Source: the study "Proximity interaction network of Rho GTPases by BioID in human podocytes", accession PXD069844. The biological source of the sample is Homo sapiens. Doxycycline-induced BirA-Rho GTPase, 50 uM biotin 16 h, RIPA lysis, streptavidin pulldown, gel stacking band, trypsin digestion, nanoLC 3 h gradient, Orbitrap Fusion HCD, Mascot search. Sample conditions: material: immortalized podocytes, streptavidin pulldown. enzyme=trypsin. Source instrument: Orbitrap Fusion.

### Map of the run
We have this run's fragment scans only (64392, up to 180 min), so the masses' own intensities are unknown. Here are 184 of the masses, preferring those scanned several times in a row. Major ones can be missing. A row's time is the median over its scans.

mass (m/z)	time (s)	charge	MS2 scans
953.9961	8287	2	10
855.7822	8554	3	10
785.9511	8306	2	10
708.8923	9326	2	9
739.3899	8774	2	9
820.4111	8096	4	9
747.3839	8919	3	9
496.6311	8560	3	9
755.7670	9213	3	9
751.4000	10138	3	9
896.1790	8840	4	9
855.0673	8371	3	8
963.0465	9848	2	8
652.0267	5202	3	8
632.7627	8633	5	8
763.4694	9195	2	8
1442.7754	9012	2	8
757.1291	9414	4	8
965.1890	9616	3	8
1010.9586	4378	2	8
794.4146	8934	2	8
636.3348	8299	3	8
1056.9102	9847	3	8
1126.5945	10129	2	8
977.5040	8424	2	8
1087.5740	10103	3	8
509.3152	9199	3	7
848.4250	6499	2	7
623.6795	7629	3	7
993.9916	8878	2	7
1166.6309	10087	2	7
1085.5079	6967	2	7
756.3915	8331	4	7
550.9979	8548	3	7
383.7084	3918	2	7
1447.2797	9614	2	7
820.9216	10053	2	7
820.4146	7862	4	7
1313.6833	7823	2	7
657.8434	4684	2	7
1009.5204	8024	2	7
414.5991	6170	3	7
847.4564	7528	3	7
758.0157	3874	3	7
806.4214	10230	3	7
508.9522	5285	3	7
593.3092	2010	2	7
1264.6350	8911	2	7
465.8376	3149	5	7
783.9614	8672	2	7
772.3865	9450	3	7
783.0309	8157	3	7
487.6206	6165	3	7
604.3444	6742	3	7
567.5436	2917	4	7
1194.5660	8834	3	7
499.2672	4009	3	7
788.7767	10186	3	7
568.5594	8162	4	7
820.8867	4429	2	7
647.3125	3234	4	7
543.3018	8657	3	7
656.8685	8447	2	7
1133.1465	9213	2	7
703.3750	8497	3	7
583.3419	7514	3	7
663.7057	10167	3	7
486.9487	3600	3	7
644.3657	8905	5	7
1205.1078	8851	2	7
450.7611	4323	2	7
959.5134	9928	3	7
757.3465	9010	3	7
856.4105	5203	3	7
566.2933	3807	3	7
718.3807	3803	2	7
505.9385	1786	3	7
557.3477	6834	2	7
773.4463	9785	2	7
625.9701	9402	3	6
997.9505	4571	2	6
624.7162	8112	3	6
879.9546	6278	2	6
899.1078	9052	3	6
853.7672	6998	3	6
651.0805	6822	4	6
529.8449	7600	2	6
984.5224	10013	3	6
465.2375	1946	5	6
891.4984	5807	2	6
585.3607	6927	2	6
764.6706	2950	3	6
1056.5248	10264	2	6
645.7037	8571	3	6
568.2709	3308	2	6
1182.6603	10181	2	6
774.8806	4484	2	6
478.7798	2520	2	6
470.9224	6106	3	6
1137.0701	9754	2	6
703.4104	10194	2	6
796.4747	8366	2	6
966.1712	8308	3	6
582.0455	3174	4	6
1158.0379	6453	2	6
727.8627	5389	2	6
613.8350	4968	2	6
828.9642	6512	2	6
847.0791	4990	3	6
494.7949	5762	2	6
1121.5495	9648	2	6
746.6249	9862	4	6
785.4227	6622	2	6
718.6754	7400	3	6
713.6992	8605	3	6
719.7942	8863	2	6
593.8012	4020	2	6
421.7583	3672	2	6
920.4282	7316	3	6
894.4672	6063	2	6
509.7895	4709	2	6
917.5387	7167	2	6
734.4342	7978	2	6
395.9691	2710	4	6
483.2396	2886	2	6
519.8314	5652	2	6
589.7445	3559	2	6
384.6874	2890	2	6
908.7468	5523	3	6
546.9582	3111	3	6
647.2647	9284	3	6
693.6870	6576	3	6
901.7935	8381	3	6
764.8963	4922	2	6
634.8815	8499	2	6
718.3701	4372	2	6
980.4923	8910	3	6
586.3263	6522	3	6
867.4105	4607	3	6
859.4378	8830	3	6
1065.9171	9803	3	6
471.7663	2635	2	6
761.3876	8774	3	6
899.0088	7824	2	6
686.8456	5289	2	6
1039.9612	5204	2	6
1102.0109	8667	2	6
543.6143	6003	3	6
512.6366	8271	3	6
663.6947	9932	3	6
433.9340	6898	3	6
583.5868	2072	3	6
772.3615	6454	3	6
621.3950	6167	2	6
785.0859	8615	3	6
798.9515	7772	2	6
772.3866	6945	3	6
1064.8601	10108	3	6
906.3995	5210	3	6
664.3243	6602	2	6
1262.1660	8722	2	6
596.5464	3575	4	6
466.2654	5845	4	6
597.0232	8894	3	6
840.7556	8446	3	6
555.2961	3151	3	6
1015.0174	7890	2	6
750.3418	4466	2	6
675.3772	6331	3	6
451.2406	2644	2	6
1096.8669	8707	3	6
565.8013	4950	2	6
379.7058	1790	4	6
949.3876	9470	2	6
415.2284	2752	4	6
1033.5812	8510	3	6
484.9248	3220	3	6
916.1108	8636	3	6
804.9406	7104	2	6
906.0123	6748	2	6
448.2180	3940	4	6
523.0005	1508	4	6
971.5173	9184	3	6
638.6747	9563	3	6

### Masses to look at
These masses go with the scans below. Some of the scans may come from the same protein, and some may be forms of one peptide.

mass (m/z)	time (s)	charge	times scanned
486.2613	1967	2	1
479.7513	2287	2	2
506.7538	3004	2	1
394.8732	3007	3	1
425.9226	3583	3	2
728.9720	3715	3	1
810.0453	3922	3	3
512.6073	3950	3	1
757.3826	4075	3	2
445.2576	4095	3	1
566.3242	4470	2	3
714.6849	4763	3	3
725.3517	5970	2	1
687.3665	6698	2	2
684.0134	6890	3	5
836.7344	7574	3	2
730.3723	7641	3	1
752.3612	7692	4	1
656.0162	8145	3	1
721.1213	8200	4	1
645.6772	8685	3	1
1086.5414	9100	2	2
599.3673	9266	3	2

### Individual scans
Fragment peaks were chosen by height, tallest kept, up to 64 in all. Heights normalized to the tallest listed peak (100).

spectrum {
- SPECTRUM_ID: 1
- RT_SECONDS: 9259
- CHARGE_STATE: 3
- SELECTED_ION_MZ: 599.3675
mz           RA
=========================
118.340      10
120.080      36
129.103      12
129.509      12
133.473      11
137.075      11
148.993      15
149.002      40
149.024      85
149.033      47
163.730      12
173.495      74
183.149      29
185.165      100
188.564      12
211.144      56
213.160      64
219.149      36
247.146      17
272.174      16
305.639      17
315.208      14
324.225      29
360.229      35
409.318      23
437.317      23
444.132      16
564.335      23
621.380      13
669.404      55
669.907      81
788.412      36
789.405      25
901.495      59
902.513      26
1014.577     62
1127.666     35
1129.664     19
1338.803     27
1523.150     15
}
Interpretation: LVFVPLLLLC(cm)NIKPR
Match confidence: very high
From: Equilibrative nucleoside transporter 1 (SLC29A1, Q99808)
Fragment assignments:
immonium F	120.08
a2	185.17
b2	213.16
y2	272.17
b3	360.23
internal-PLLL	437.32
y9++	564.34
y11++	669.40
y11++ iso1	669.91
y6	788.41
y7	901.50
y8	1014.58
y9	1127.67

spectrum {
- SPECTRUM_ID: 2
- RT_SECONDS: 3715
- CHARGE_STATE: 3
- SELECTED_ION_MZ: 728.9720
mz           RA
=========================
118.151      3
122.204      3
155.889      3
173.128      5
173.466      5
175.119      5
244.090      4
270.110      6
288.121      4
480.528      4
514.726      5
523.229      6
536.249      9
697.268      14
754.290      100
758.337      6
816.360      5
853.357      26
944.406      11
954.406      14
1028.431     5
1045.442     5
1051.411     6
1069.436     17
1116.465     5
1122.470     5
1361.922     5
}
Interpretation: AGNEKEEGETADTVGC(cm)C(cm)SLR
Match confidence: very high
From: DNA topoisomerase 1 (TOP1, P11387)
Fragment assignments:
y1	175.12
internal-GET-H2O	270.11
internal-GET	288.12
b10++	523.23
y4	536.25
y5	697.27
y6	754.29
b7	758.34
y7	853.36
b9	944.41
y8	954.41
b10-NH3	1028.43
b10	1045.44
y9-H2O	1051.41
y9	1069.44
b11	1116.47
y10-H2O	1122.47

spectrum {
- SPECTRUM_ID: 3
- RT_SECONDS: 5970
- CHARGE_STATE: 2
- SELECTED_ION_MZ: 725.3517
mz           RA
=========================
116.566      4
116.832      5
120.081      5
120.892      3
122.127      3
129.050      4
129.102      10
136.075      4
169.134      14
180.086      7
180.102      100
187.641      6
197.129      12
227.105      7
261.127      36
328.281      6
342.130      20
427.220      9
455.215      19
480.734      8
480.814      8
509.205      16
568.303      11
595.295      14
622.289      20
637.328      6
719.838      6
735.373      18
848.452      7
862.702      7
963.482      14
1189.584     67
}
Interpretation: IM(ox)PEDIIINC(cm)SK
Match confidence: very high
From: DNA topoisomerase 1 (TOP1, P11387)
Fragment assignments:
y1-H2O	129.10
b2-CH4SO	197.13
internal-PE	227.11
b2	261.13
internal-PED	342.13
internal-PEDI	455.22
y4	509.21
internal-PEDII	568.30
y10++	595.30
y5	622.29
y6	735.37
y7	848.45
y8	963.48
y10	1189.58

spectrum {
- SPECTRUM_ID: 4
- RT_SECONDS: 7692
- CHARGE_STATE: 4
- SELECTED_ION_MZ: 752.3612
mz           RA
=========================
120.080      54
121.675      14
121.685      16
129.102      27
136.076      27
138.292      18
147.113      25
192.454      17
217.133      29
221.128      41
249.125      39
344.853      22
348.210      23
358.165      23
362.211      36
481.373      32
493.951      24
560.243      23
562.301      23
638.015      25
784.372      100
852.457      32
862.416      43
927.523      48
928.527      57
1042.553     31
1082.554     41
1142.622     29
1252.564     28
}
Interpretation: VPLHYLETELEDPFAFNEEDDDLKK
Match confidence: high
From: INO80 complex subunit D (INO80D, Q53TQ3)
Fragment assignments:
immonium F	120.08
y1-H2O	129.10
immonium Y	136.08
y1	147.11
b6++	362.21
y13++	784.37
b7	852.46
y7	862.42
b9	1082.55
y10	1252.56

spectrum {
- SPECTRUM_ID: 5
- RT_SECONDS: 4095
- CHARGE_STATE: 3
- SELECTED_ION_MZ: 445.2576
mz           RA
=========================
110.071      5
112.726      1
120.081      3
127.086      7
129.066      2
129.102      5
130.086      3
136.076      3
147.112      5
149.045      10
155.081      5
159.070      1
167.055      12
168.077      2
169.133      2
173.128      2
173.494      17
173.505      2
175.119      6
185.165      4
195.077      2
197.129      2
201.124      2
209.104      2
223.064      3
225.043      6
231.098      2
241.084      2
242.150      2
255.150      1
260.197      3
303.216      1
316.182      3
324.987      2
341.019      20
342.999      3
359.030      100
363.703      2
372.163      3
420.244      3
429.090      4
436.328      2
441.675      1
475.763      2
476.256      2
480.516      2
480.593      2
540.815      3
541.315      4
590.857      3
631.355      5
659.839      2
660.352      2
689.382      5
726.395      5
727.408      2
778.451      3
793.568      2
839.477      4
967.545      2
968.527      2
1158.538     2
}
Interpretation: unidentified

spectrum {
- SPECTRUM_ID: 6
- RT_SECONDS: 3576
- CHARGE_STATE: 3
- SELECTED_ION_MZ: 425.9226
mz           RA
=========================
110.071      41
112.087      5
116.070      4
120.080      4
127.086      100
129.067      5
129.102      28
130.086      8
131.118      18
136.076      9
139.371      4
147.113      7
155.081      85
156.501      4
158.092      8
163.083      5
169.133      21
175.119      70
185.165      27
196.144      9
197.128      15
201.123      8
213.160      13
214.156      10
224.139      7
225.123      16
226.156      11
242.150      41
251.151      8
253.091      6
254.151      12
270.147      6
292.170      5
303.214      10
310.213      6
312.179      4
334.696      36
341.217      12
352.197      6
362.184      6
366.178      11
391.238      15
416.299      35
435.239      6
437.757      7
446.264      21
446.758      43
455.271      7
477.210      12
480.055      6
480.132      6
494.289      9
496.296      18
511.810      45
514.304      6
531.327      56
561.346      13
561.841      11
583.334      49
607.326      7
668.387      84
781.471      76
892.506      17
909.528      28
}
Interpretation: GPVLQLHDLKR
Match confidence: very high
From: Cell surface glycoprotein MUC18 (MCAM, P43121)
Fragment assignments:
immonium H	110.07
immonium R-NH3	112.09
a2	127.09
b2	155.08
y1-NH3	158.09
internal-PV-CO	169.13
y1	175.12
internal-VL-CO	185.17
internal-PV	197.13
internal-VL	213.16
internal-LQ-CO	214.16
a3	226.16
internal-LQ	242.15
internal-LH	251.15
b3	254.15
y2	303.21
internal-PVL	310.21
y5++	334.70
internal-VLQ	341.22
internal-LHD	366.18
y6++	391.24
y3	416.30
y7-H2O++	446.26
y7-NH3++	446.76
y7++	455.27
y8++	511.81
y4-NH3	514.30
y4	531.33
y9++	561.35
y5	668.39
y6	781.47
y7-NH3	892.51
y7	909.53

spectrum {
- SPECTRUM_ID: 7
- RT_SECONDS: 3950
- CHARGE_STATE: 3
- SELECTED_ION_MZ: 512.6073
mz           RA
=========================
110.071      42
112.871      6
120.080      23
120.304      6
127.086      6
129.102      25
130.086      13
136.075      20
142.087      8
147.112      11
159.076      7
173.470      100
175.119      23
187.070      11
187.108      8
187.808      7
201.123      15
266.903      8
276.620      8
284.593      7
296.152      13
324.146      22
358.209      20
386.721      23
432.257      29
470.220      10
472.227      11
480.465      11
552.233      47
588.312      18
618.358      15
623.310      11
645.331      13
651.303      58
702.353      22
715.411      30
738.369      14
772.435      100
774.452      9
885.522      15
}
Interpretation: HWGGNVLGPK(cm)SVAR
Match confidence: moderate
From: Large ribosomal subunit protein eL8 (RPL7A, P62424), if the peptide is right
Fragment assignments:
immonium H	110.07
y1	175.12
internal-SV	187.11
b5++	276.62
a2	296.15
b2	324.15
y6++	358.21
y7++	386.72
y4	432.26
b5	552.23
y5	618.36
a6	623.31
b6	651.30
y6	715.41
y7	772.44
y8	885.52

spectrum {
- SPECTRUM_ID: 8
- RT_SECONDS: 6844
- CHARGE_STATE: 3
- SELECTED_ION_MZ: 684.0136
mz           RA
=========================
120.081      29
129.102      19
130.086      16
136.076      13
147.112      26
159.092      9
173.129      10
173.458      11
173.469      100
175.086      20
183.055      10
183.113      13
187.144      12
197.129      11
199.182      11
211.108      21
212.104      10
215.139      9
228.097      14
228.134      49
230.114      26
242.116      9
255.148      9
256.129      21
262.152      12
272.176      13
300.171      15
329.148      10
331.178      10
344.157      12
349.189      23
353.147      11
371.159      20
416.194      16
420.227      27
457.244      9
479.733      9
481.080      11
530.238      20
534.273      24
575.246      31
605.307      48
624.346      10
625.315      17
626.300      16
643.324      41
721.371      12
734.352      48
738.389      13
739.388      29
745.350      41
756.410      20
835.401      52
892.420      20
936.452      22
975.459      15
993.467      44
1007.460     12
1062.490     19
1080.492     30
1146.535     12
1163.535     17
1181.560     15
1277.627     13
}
Interpretation: no peptide assigned

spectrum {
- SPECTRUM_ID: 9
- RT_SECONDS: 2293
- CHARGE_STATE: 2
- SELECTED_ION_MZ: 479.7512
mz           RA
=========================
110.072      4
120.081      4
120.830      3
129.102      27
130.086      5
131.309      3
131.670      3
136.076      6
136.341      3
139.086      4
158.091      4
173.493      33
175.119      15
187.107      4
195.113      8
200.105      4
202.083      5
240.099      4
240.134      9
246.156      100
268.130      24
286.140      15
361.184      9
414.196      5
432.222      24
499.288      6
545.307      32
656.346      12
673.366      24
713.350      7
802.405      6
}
Interpretation: (fo)-KEQLADAR
Match confidence: high
From: DNA topoisomerase 1 (TOP1, P11387)
Fragment assignments:
a1	129.10
y1-NH3	158.09
y1	175.12
y2	246.16
b2-H2O	268.13
b2	286.14
y3	361.18
b3	414.20
y4	432.22
y5	545.31
y6-NH3	656.35
y6	673.37
b6	713.35
y7	802.41

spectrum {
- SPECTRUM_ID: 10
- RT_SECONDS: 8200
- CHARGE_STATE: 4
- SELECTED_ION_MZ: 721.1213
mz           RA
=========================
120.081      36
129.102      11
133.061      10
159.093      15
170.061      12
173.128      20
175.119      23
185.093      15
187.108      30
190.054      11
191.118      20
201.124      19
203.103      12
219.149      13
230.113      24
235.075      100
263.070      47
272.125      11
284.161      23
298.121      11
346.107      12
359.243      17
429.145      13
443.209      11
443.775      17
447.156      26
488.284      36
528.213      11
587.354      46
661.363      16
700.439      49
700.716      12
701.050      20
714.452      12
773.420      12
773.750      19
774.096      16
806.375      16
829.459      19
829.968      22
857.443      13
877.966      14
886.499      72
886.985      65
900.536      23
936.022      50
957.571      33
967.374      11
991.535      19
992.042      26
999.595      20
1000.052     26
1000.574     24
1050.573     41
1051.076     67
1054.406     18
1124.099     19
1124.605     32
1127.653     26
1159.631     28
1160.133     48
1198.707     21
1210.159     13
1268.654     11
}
Interpretation: TC(cm)TTVAFTQVNSEDKGALAK(cm)LVEAIR
Match confidence: moderate
From: Large ribosomal subunit protein eL8 (RPL7A, P62424), if the peptide is right
Fragment assignments:
immonium F	120.08
internal-TV-CO	173.13
y1	175.12
internal-TT-H2O	185.09
internal-TV	201.12
internal-TT	203.10
internal-TQ	230.11
a2	235.08
b2	263.07
b3-H2O	346.11
y3	359.24
y7++	443.78
b4-H2O	447.16
y4	488.28
y5	587.35
y6	700.44
y19+++	700.72
y19+++ iso1	701.05
y21+++	773.42
y21+++ iso1	773.75
y15++	829.46
y15++ iso1	829.97
y16-NH3++	877.97
y17++	936.02
y8	957.57
y18-NH3++	991.54
y18-NH3++ iso1	992.04
y18++	1000.05
y19++	1050.57
y19++ iso1	1051.08
y20++	1124.10
y20++ iso1	1124.61
y21++	1159.63
y21++ iso1	1160.13
y11	1198.71

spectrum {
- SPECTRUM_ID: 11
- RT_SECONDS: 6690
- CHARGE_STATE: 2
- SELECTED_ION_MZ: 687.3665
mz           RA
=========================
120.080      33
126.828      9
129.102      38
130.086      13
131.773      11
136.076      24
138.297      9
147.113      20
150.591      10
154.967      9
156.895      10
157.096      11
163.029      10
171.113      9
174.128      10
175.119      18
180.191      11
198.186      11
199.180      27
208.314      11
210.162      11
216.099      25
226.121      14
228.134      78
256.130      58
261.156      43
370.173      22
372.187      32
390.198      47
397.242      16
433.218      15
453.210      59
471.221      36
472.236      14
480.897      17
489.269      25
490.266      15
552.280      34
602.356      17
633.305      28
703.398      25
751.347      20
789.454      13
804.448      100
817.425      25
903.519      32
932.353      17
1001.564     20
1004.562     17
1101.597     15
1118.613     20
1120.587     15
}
Interpretation: (fo)-AGVNTVTTLVENK
Match confidence: high
From: Large ribosomal subunit protein eL8 (RPL7A, P62424)
Fragment assignments:
y1-H2O	129.10
y1-NH3	130.09
y1	147.11
internal-GV	157.10
internal-NT	216.10
a3	228.13
b3	256.13
y2	261.16
b4	370.17
y3-H2O	372.19
y3	390.20
b5-H2O	453.21
b5	471.22
y4-NH3	472.24
y4	489.27
b6-H2O	552.28
y5	602.36
y6	703.40
y7	804.45
y8	903.52
y9	1004.56
y10-NH3	1101.60
y10	1118.61

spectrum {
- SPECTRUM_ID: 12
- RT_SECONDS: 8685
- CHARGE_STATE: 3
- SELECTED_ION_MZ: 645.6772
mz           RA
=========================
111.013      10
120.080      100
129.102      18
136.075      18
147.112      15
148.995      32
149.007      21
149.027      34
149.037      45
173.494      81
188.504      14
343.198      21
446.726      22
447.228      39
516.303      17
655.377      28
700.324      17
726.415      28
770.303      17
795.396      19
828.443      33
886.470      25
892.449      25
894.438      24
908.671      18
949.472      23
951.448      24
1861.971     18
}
Interpretation: TQLVNVAIFGPPWM(ox)AFK
Match confidence: high
From: Cell surface glycoprotein MUC18 (MCAM, P43121)
Fragment assignments:
immonium F	120.08
y1-H2O	129.10
y1	147.11
b3	343.20
y7++	446.73
b6	655.38
b7	726.42
y6	795.40
y7-CH4SO	828.44
y7	892.45
y8	949.47

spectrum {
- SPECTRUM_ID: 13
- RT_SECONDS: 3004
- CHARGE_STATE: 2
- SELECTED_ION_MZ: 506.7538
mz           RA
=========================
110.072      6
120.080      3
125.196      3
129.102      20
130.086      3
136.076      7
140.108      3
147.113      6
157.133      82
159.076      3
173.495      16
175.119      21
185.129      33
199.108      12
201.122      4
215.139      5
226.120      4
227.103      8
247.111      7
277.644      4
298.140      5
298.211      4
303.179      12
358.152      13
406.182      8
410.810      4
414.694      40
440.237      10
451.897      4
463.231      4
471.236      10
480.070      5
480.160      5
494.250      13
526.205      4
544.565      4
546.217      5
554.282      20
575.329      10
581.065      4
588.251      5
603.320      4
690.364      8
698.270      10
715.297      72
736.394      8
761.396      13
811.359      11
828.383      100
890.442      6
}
Interpretation: AILC(cm)NHQR
Match confidence: very high
From: DNA topoisomerase 1 (TOP1, P11387) (or a close relative)
Fragment assignments:
immonium H	110.07
a2	157.13
y1	175.12
b2	185.13
y4++	277.64
b3	298.21
y2	303.18
y5++	358.15
y6-NH3++	406.18
y6++	414.69
y3	440.24
y7++	471.24
y4	554.28
y5-NH3	698.27
y5	715.30
y6-NH3	811.36
y6	828.38

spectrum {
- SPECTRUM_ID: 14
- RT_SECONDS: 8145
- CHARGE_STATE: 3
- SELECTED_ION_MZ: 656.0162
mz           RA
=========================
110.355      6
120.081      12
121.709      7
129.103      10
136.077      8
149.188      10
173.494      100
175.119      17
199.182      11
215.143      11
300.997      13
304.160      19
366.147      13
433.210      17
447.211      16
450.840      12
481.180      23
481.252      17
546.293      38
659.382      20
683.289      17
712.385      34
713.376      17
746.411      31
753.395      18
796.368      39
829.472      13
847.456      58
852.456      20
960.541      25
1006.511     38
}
Interpretation: IAAEHC(cm)IPLLTSLLEER
Match confidence: very high
From: Exportin-4 (XPO4, Q9C0E2)
Fragment assignments:
y1	175.12
y2	304.16
y3	433.21
b8++	447.21
y4	546.29
y5	659.38
b6	683.29
y6	746.41
b7	796.37
y7	847.46
y8	960.54
b9	1006.51

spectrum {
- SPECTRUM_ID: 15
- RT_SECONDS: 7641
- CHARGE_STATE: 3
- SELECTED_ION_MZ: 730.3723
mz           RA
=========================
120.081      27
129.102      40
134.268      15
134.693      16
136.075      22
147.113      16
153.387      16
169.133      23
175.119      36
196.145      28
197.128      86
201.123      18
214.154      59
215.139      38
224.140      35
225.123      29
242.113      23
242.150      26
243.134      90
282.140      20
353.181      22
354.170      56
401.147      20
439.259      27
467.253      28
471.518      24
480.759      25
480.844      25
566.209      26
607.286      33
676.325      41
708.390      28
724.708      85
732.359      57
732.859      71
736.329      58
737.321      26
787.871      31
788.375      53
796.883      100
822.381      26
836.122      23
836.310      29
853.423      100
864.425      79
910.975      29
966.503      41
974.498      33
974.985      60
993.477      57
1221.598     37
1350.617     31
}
Interpretation: QIEILELEDLEKEC(cm)SLAR
Match confidence: very high
From: Nuclear pore complex protein Nup160 (NUP160, Q12769)
Fragment assignments:
y1	175.12
internal-SL	201.12
a2	214.15
internal-IE-CO	215.14
b2-H2O	224.14
b2-NH3	225.12
b2	242.15
internal-IE	243.13
b3-H2O	353.18
b3-NH3	354.17
b4-NH3	467.25
y5	607.29
b6-H2O	708.39
precursor-NH3+++	724.71
y12++	732.36
y12++ iso1	732.86
y6	736.33
y13-H2O++	787.87
y13-NH3++	788.38
y13++	796.88
y14++	853.42
y7	864.43
y16++	974.50
y8	993.48
y10	1221.60
y11	1350.62

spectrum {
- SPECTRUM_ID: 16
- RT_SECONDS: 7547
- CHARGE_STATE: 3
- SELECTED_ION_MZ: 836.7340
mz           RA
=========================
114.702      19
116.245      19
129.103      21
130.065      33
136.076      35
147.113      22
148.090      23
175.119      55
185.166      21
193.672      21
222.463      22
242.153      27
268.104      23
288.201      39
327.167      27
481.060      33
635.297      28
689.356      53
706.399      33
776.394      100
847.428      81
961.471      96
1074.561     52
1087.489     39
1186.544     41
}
Interpretation: VDLQHLC(cm)GYVTM(ox)LNASSQLADR
Match confidence: high
From: Protein FAM91A1 (FAM91A1, Q658Y4)
Fragment assignments:
immonium Y	136.08
y1	175.12
b11-H2O++	635.30
y6	689.36
b6	706.40
y7	776.39
y8	847.43
y9	961.47
y10	1074.56
b9	1087.49
b10	1186.54

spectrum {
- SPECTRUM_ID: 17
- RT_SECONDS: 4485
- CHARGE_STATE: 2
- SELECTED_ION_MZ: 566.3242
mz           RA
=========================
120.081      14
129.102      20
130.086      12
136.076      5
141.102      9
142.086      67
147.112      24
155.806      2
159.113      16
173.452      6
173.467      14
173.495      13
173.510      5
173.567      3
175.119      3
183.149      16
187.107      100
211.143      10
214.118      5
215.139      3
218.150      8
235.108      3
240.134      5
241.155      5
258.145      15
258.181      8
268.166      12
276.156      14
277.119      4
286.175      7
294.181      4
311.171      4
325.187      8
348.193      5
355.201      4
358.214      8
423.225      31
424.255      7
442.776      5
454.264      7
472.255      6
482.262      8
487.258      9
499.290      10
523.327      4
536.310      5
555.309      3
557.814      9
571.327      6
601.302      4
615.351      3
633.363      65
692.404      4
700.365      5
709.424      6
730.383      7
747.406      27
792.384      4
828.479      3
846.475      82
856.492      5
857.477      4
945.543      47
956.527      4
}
Interpretation: K(cm)VVNPLFEK
Match confidence: moderate
From: Large ribosomal subunit protein eL8 (RPL7A, P62424), if the peptide is right
Fragment assignments:
immonium F	120.08
y1-H2O	129.10
y1-NH3	130.09
y1	147.11
a1	159.11
internal-PL-CO	183.15
internal-PL	211.14
internal-VN	214.12
y2-H2O	258.15
a2	258.18
b2-H2O	268.17
y2	276.16
internal-FE	277.12
b2	286.18
internal-VNP	311.17
internal-NPL	325.19
internal-PLF	358.21
y3	423.23
internal-VNPL	424.26
internal-NPLF	472.26
b4-NH3	482.26
internal-PLFE	487.26
b4	499.29
y4	536.31
precursor-NH3++	557.81
y5-H2O	615.35
y5	633.36
b6-NH3	692.40
b6	709.42
y6-NH3	730.38
y6	747.41
y7	846.48
b7	856.49
y8	945.54

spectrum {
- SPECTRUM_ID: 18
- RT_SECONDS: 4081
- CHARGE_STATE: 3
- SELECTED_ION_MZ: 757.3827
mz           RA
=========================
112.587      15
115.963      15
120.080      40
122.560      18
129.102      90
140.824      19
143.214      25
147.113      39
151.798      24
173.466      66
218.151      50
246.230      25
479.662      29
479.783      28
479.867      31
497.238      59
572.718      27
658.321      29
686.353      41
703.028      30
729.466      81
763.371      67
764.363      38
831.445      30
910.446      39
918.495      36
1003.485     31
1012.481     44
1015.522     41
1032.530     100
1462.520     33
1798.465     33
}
Interpretation: KTC(cm)TTVAFTQVNSEDKGALAK
Match confidence: high
From: Large ribosomal subunit protein eL8 (RPL7A, P62424)
Fragment assignments:
immonium F	120.08
y1-H2O	129.10
y1	147.11
y2	218.15
b9-H2O++	497.24
b7	763.37
y8	831.45
b8	910.45
y9	918.50
y19-NH3++	1012.48
y10-NH3	1015.52
y10	1032.53

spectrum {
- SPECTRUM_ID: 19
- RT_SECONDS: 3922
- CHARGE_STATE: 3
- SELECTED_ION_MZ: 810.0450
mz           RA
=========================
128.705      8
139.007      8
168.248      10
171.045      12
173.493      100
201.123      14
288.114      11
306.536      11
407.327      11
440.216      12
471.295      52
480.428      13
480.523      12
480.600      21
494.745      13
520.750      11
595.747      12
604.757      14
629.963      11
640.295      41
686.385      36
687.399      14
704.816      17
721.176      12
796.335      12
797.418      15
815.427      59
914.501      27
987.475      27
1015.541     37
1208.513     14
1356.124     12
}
Interpretation: LRMREELSAAPMDWM(ox)QEYR
Match confidence: very low
Alternative assignments: LRMREELSAAPM(ox)DWMQEYR - very low
From: Tubulin epsilon and delta complex protein 2 (TEDC2, Q7L2K0), if the peptide is right
Fragment assignments under the best match:
b3++	201.12
b5	686.39
b6-H2O	797.42
b6	815.43
b8	1015.54

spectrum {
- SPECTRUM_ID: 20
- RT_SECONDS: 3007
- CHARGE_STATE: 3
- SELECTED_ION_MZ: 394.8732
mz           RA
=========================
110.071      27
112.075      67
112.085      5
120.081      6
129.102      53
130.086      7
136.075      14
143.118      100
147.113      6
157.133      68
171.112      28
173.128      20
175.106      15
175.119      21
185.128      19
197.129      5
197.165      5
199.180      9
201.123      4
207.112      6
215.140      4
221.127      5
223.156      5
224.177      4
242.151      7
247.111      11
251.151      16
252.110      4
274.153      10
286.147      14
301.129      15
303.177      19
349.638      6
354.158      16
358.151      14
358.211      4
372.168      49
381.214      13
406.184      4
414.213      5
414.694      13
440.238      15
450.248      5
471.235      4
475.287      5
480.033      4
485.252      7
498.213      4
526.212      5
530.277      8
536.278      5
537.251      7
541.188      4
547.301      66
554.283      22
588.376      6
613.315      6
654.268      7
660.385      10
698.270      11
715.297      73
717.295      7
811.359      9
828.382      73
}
Against scan 13, the neutral mass is about 170.10 Da heavier. Recurring here: scan 13's y2, y3, y4, y5, y5++, y6, y6++ and y7++.
Interpretation: AVAILC(cm)NHQR
Match confidence: very high
From: DNA topoisomerase 1 (TOP1, P11387)
Fragment assignments:
immonium H	110.07
a2	143.12
internal-AI-CO	157.13
b2	171.11
y1	175.12
internal-AI	185.13
b3	242.15
internal-NH	252.11
y2	303.18
y5-NH3++	349.64
y5++	358.15
y6-NH3++	406.18
y6++	414.69
y3	440.24
y7++	471.24
internal-LC(cm)NH	526.21
y4-NH3	537.25
internal-C(cm)NHQ	541.19
y4	554.28
y5-NH3	698.27
y5	715.30
y6-NH3	811.36
y6	828.38

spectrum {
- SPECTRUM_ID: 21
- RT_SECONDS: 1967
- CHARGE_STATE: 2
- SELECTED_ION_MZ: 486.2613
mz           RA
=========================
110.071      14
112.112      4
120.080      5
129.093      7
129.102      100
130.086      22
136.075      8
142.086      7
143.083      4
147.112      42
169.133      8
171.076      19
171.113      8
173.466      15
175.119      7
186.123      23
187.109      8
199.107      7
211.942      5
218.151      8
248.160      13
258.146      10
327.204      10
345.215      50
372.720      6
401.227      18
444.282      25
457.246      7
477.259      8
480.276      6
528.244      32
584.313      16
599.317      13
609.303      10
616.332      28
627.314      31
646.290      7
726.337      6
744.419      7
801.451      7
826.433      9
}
Interpretation: (fo)-AAGKGDVPTK
Match confidence: high
From: Large ribosomal subunit protein eL8 (RPL7A, P62424)
Fragment assignments:
y1-H2O	129.10
y1-NH3	130.09
a2	143.08
y1	147.11
b2	171.08
internal-PT-CO	171.11
internal-GK	186.12
internal-PT	199.11
y2	248.16
y3-H2O	327.20
y3	345.22
y7++	372.72
y8++	401.23
y4	444.28
precursor-H2O++	477.26
b6	528.24
a7	599.32
b7-H2O	609.30
y6	616.33
b7	627.31
y7	744.42
y8	801.45

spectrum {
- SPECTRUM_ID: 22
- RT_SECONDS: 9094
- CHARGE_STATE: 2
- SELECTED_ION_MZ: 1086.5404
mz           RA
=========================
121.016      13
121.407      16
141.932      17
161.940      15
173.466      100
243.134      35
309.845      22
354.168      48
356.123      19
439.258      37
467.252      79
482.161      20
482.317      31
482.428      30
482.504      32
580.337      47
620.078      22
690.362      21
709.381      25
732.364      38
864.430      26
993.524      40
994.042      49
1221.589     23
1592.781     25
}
Compared with scan 15, the neutral mass is about 17.03 Da lighter. Recurring here: that scan's y7, y10 and y12++.
Interpretation: (pyro)-QIEILELEDLEKEC(cm)SLAR
Match confidence: high
From: Nuclear pore complex protein Nup160 (NUP160, Q12769)
Fragment assignments:
b3	354.17
a4	439.26
b4	467.25
b5	580.34
b6	709.38
y12++	732.36
y7	864.43
y10	1221.59

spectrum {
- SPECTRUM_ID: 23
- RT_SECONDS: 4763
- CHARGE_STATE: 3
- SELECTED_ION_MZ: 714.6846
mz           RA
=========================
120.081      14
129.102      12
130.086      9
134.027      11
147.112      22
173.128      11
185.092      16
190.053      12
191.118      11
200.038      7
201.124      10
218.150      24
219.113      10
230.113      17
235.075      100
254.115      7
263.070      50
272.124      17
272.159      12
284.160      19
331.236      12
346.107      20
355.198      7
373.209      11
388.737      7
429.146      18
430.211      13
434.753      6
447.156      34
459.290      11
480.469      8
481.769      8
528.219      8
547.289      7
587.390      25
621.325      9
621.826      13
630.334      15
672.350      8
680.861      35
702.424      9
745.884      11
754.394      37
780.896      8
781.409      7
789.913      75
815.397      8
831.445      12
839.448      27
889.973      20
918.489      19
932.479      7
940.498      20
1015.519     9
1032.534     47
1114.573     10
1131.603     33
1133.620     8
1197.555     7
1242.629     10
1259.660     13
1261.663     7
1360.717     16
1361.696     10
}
Relative to scan 18, this peptide measures about 128.09 Da lighter. The peaks in common include that scan's y1, y2, y9 and y10.
Interpretation: TC(cm)TTVAFTQVNSEDKGALAK
Match confidence: very high
From: Large ribosomal subunit protein eL8 (RPL7A, P62424)
Fragment assignments:
immonium F	120.08
y1-H2O	129.10
y1-NH3	130.09
y1	147.11
internal-AF-CO	191.12
y2-NH3	201.12
y2	218.15
internal-AF	219.11
internal-TQ	230.11
a2	235.08
b2	263.07
internal-TVA	272.16
y3	331.24
b3-H2O	346.11
internal-TTVA	373.21
b4-H2O	447.16
y5	459.29
y6	587.39
y12-H2O++	621.33
y12-NH3++	621.83
y12++	630.33
y13-NH3++	672.35
y13++	680.86
y7	702.42
y14-NH3++	745.88
y14++	754.39
y15-H2O++	780.90
y15-NH3++	781.41
y15++	789.91
y16++	839.45
y17++	889.97
y9	918.49
y18++	940.50
y10-NH3	1015.52
y10	1032.53
y11-NH3	1114.57
y11	1131.60
y12-NH3	1242.63
y12	1259.66
y13	1360.72

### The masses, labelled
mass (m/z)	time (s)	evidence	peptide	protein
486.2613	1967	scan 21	(fo)-AAGKGDVPTK	RPL7A
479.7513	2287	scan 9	(fo)-KEQLADAR	TOP1
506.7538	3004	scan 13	AILC(cm)NHQR	TOP1 (or a close relative)
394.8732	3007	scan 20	AVAILC(cm)NHQR	TOP1
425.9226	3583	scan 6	GPVLQLHDLKR	MCAM
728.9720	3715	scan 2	AGNEKEEGETADTVGC(cm)C(cm)SLR	TOP1
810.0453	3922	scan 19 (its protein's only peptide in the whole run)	LRMREELSAAPMDWM(ox)QEYR (only a guess)	TEDC2, if the peptide is right (rests on one peptide)
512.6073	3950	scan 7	HWGGNVLGPK(cm)SVAR (uncertain)	RPL7A, if the peptide is right
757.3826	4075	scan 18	KTC(cm)TTVAFTQVNSEDKGALAK	RPL7A
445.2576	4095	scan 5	not assigned	-
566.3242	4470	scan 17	K(cm)VVNPLFEK (uncertain)	RPL7A, if the peptide is right
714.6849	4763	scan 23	TC(cm)TTVAFTQVNSEDKGALAK	RPL7A
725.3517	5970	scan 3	IM(ox)PEDIIINC(cm)SK	TOP1
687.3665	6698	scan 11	(fo)-AGVNTVTTLVENK	RPL7A
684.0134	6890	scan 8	not assigned	-
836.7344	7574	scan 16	VDLQHLC(cm)GYVTM(ox)LNASSQLADR	FAM91A1
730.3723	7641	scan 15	QIEILELEDLEKEC(cm)SLAR	NUP160
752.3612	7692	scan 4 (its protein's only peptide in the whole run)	VPLHYLETELEDPFAFNEEDDDLKK	INO80D (rests on one peptide)
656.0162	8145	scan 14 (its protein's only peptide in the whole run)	IAAEHC(cm)IPLLTSLLEER	XPO4 (rests on one peptide)
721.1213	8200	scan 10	TC(cm)TTVAFTQVNSEDKGALAK(cm)LVEAIR (uncertain)	RPL7A, if the peptide is right
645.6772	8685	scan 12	TQLVNVAIFGPPWM(ox)AFK	MCAM
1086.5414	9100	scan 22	(pyro)-QIEILELEDLEKEC(cm)SLAR	NUP160
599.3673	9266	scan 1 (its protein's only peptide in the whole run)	LVFVPLLLLC(cm)NIKPR	SLC29A1 (rests on one peptide)

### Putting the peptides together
- Scans 2, 3, 9, 13 and 20: 5 peptides of DNA topoisomerase 1 (TOP1, P11387). These scans cover residues 377-388, 489-508, 625-634 and 655-662 of its 765 residues. 1 of the peptides could also come from a close relative.
- Scans 6 and 12: 2 peptides of Cell surface glycoprotein MUC18 (MCAM, P43121). These scans cover residues 389-399 and 420-436 of its 646 residues.
- Scans 11, 18, 21 and 23: 4 peptides of Large ribosomal subunit protein eL8 (RPL7A, P62424). These scans cover residues 122-131, 138-150 and 197-217 of its 266 residues. Scans 7, 10 and 17 may belong here too.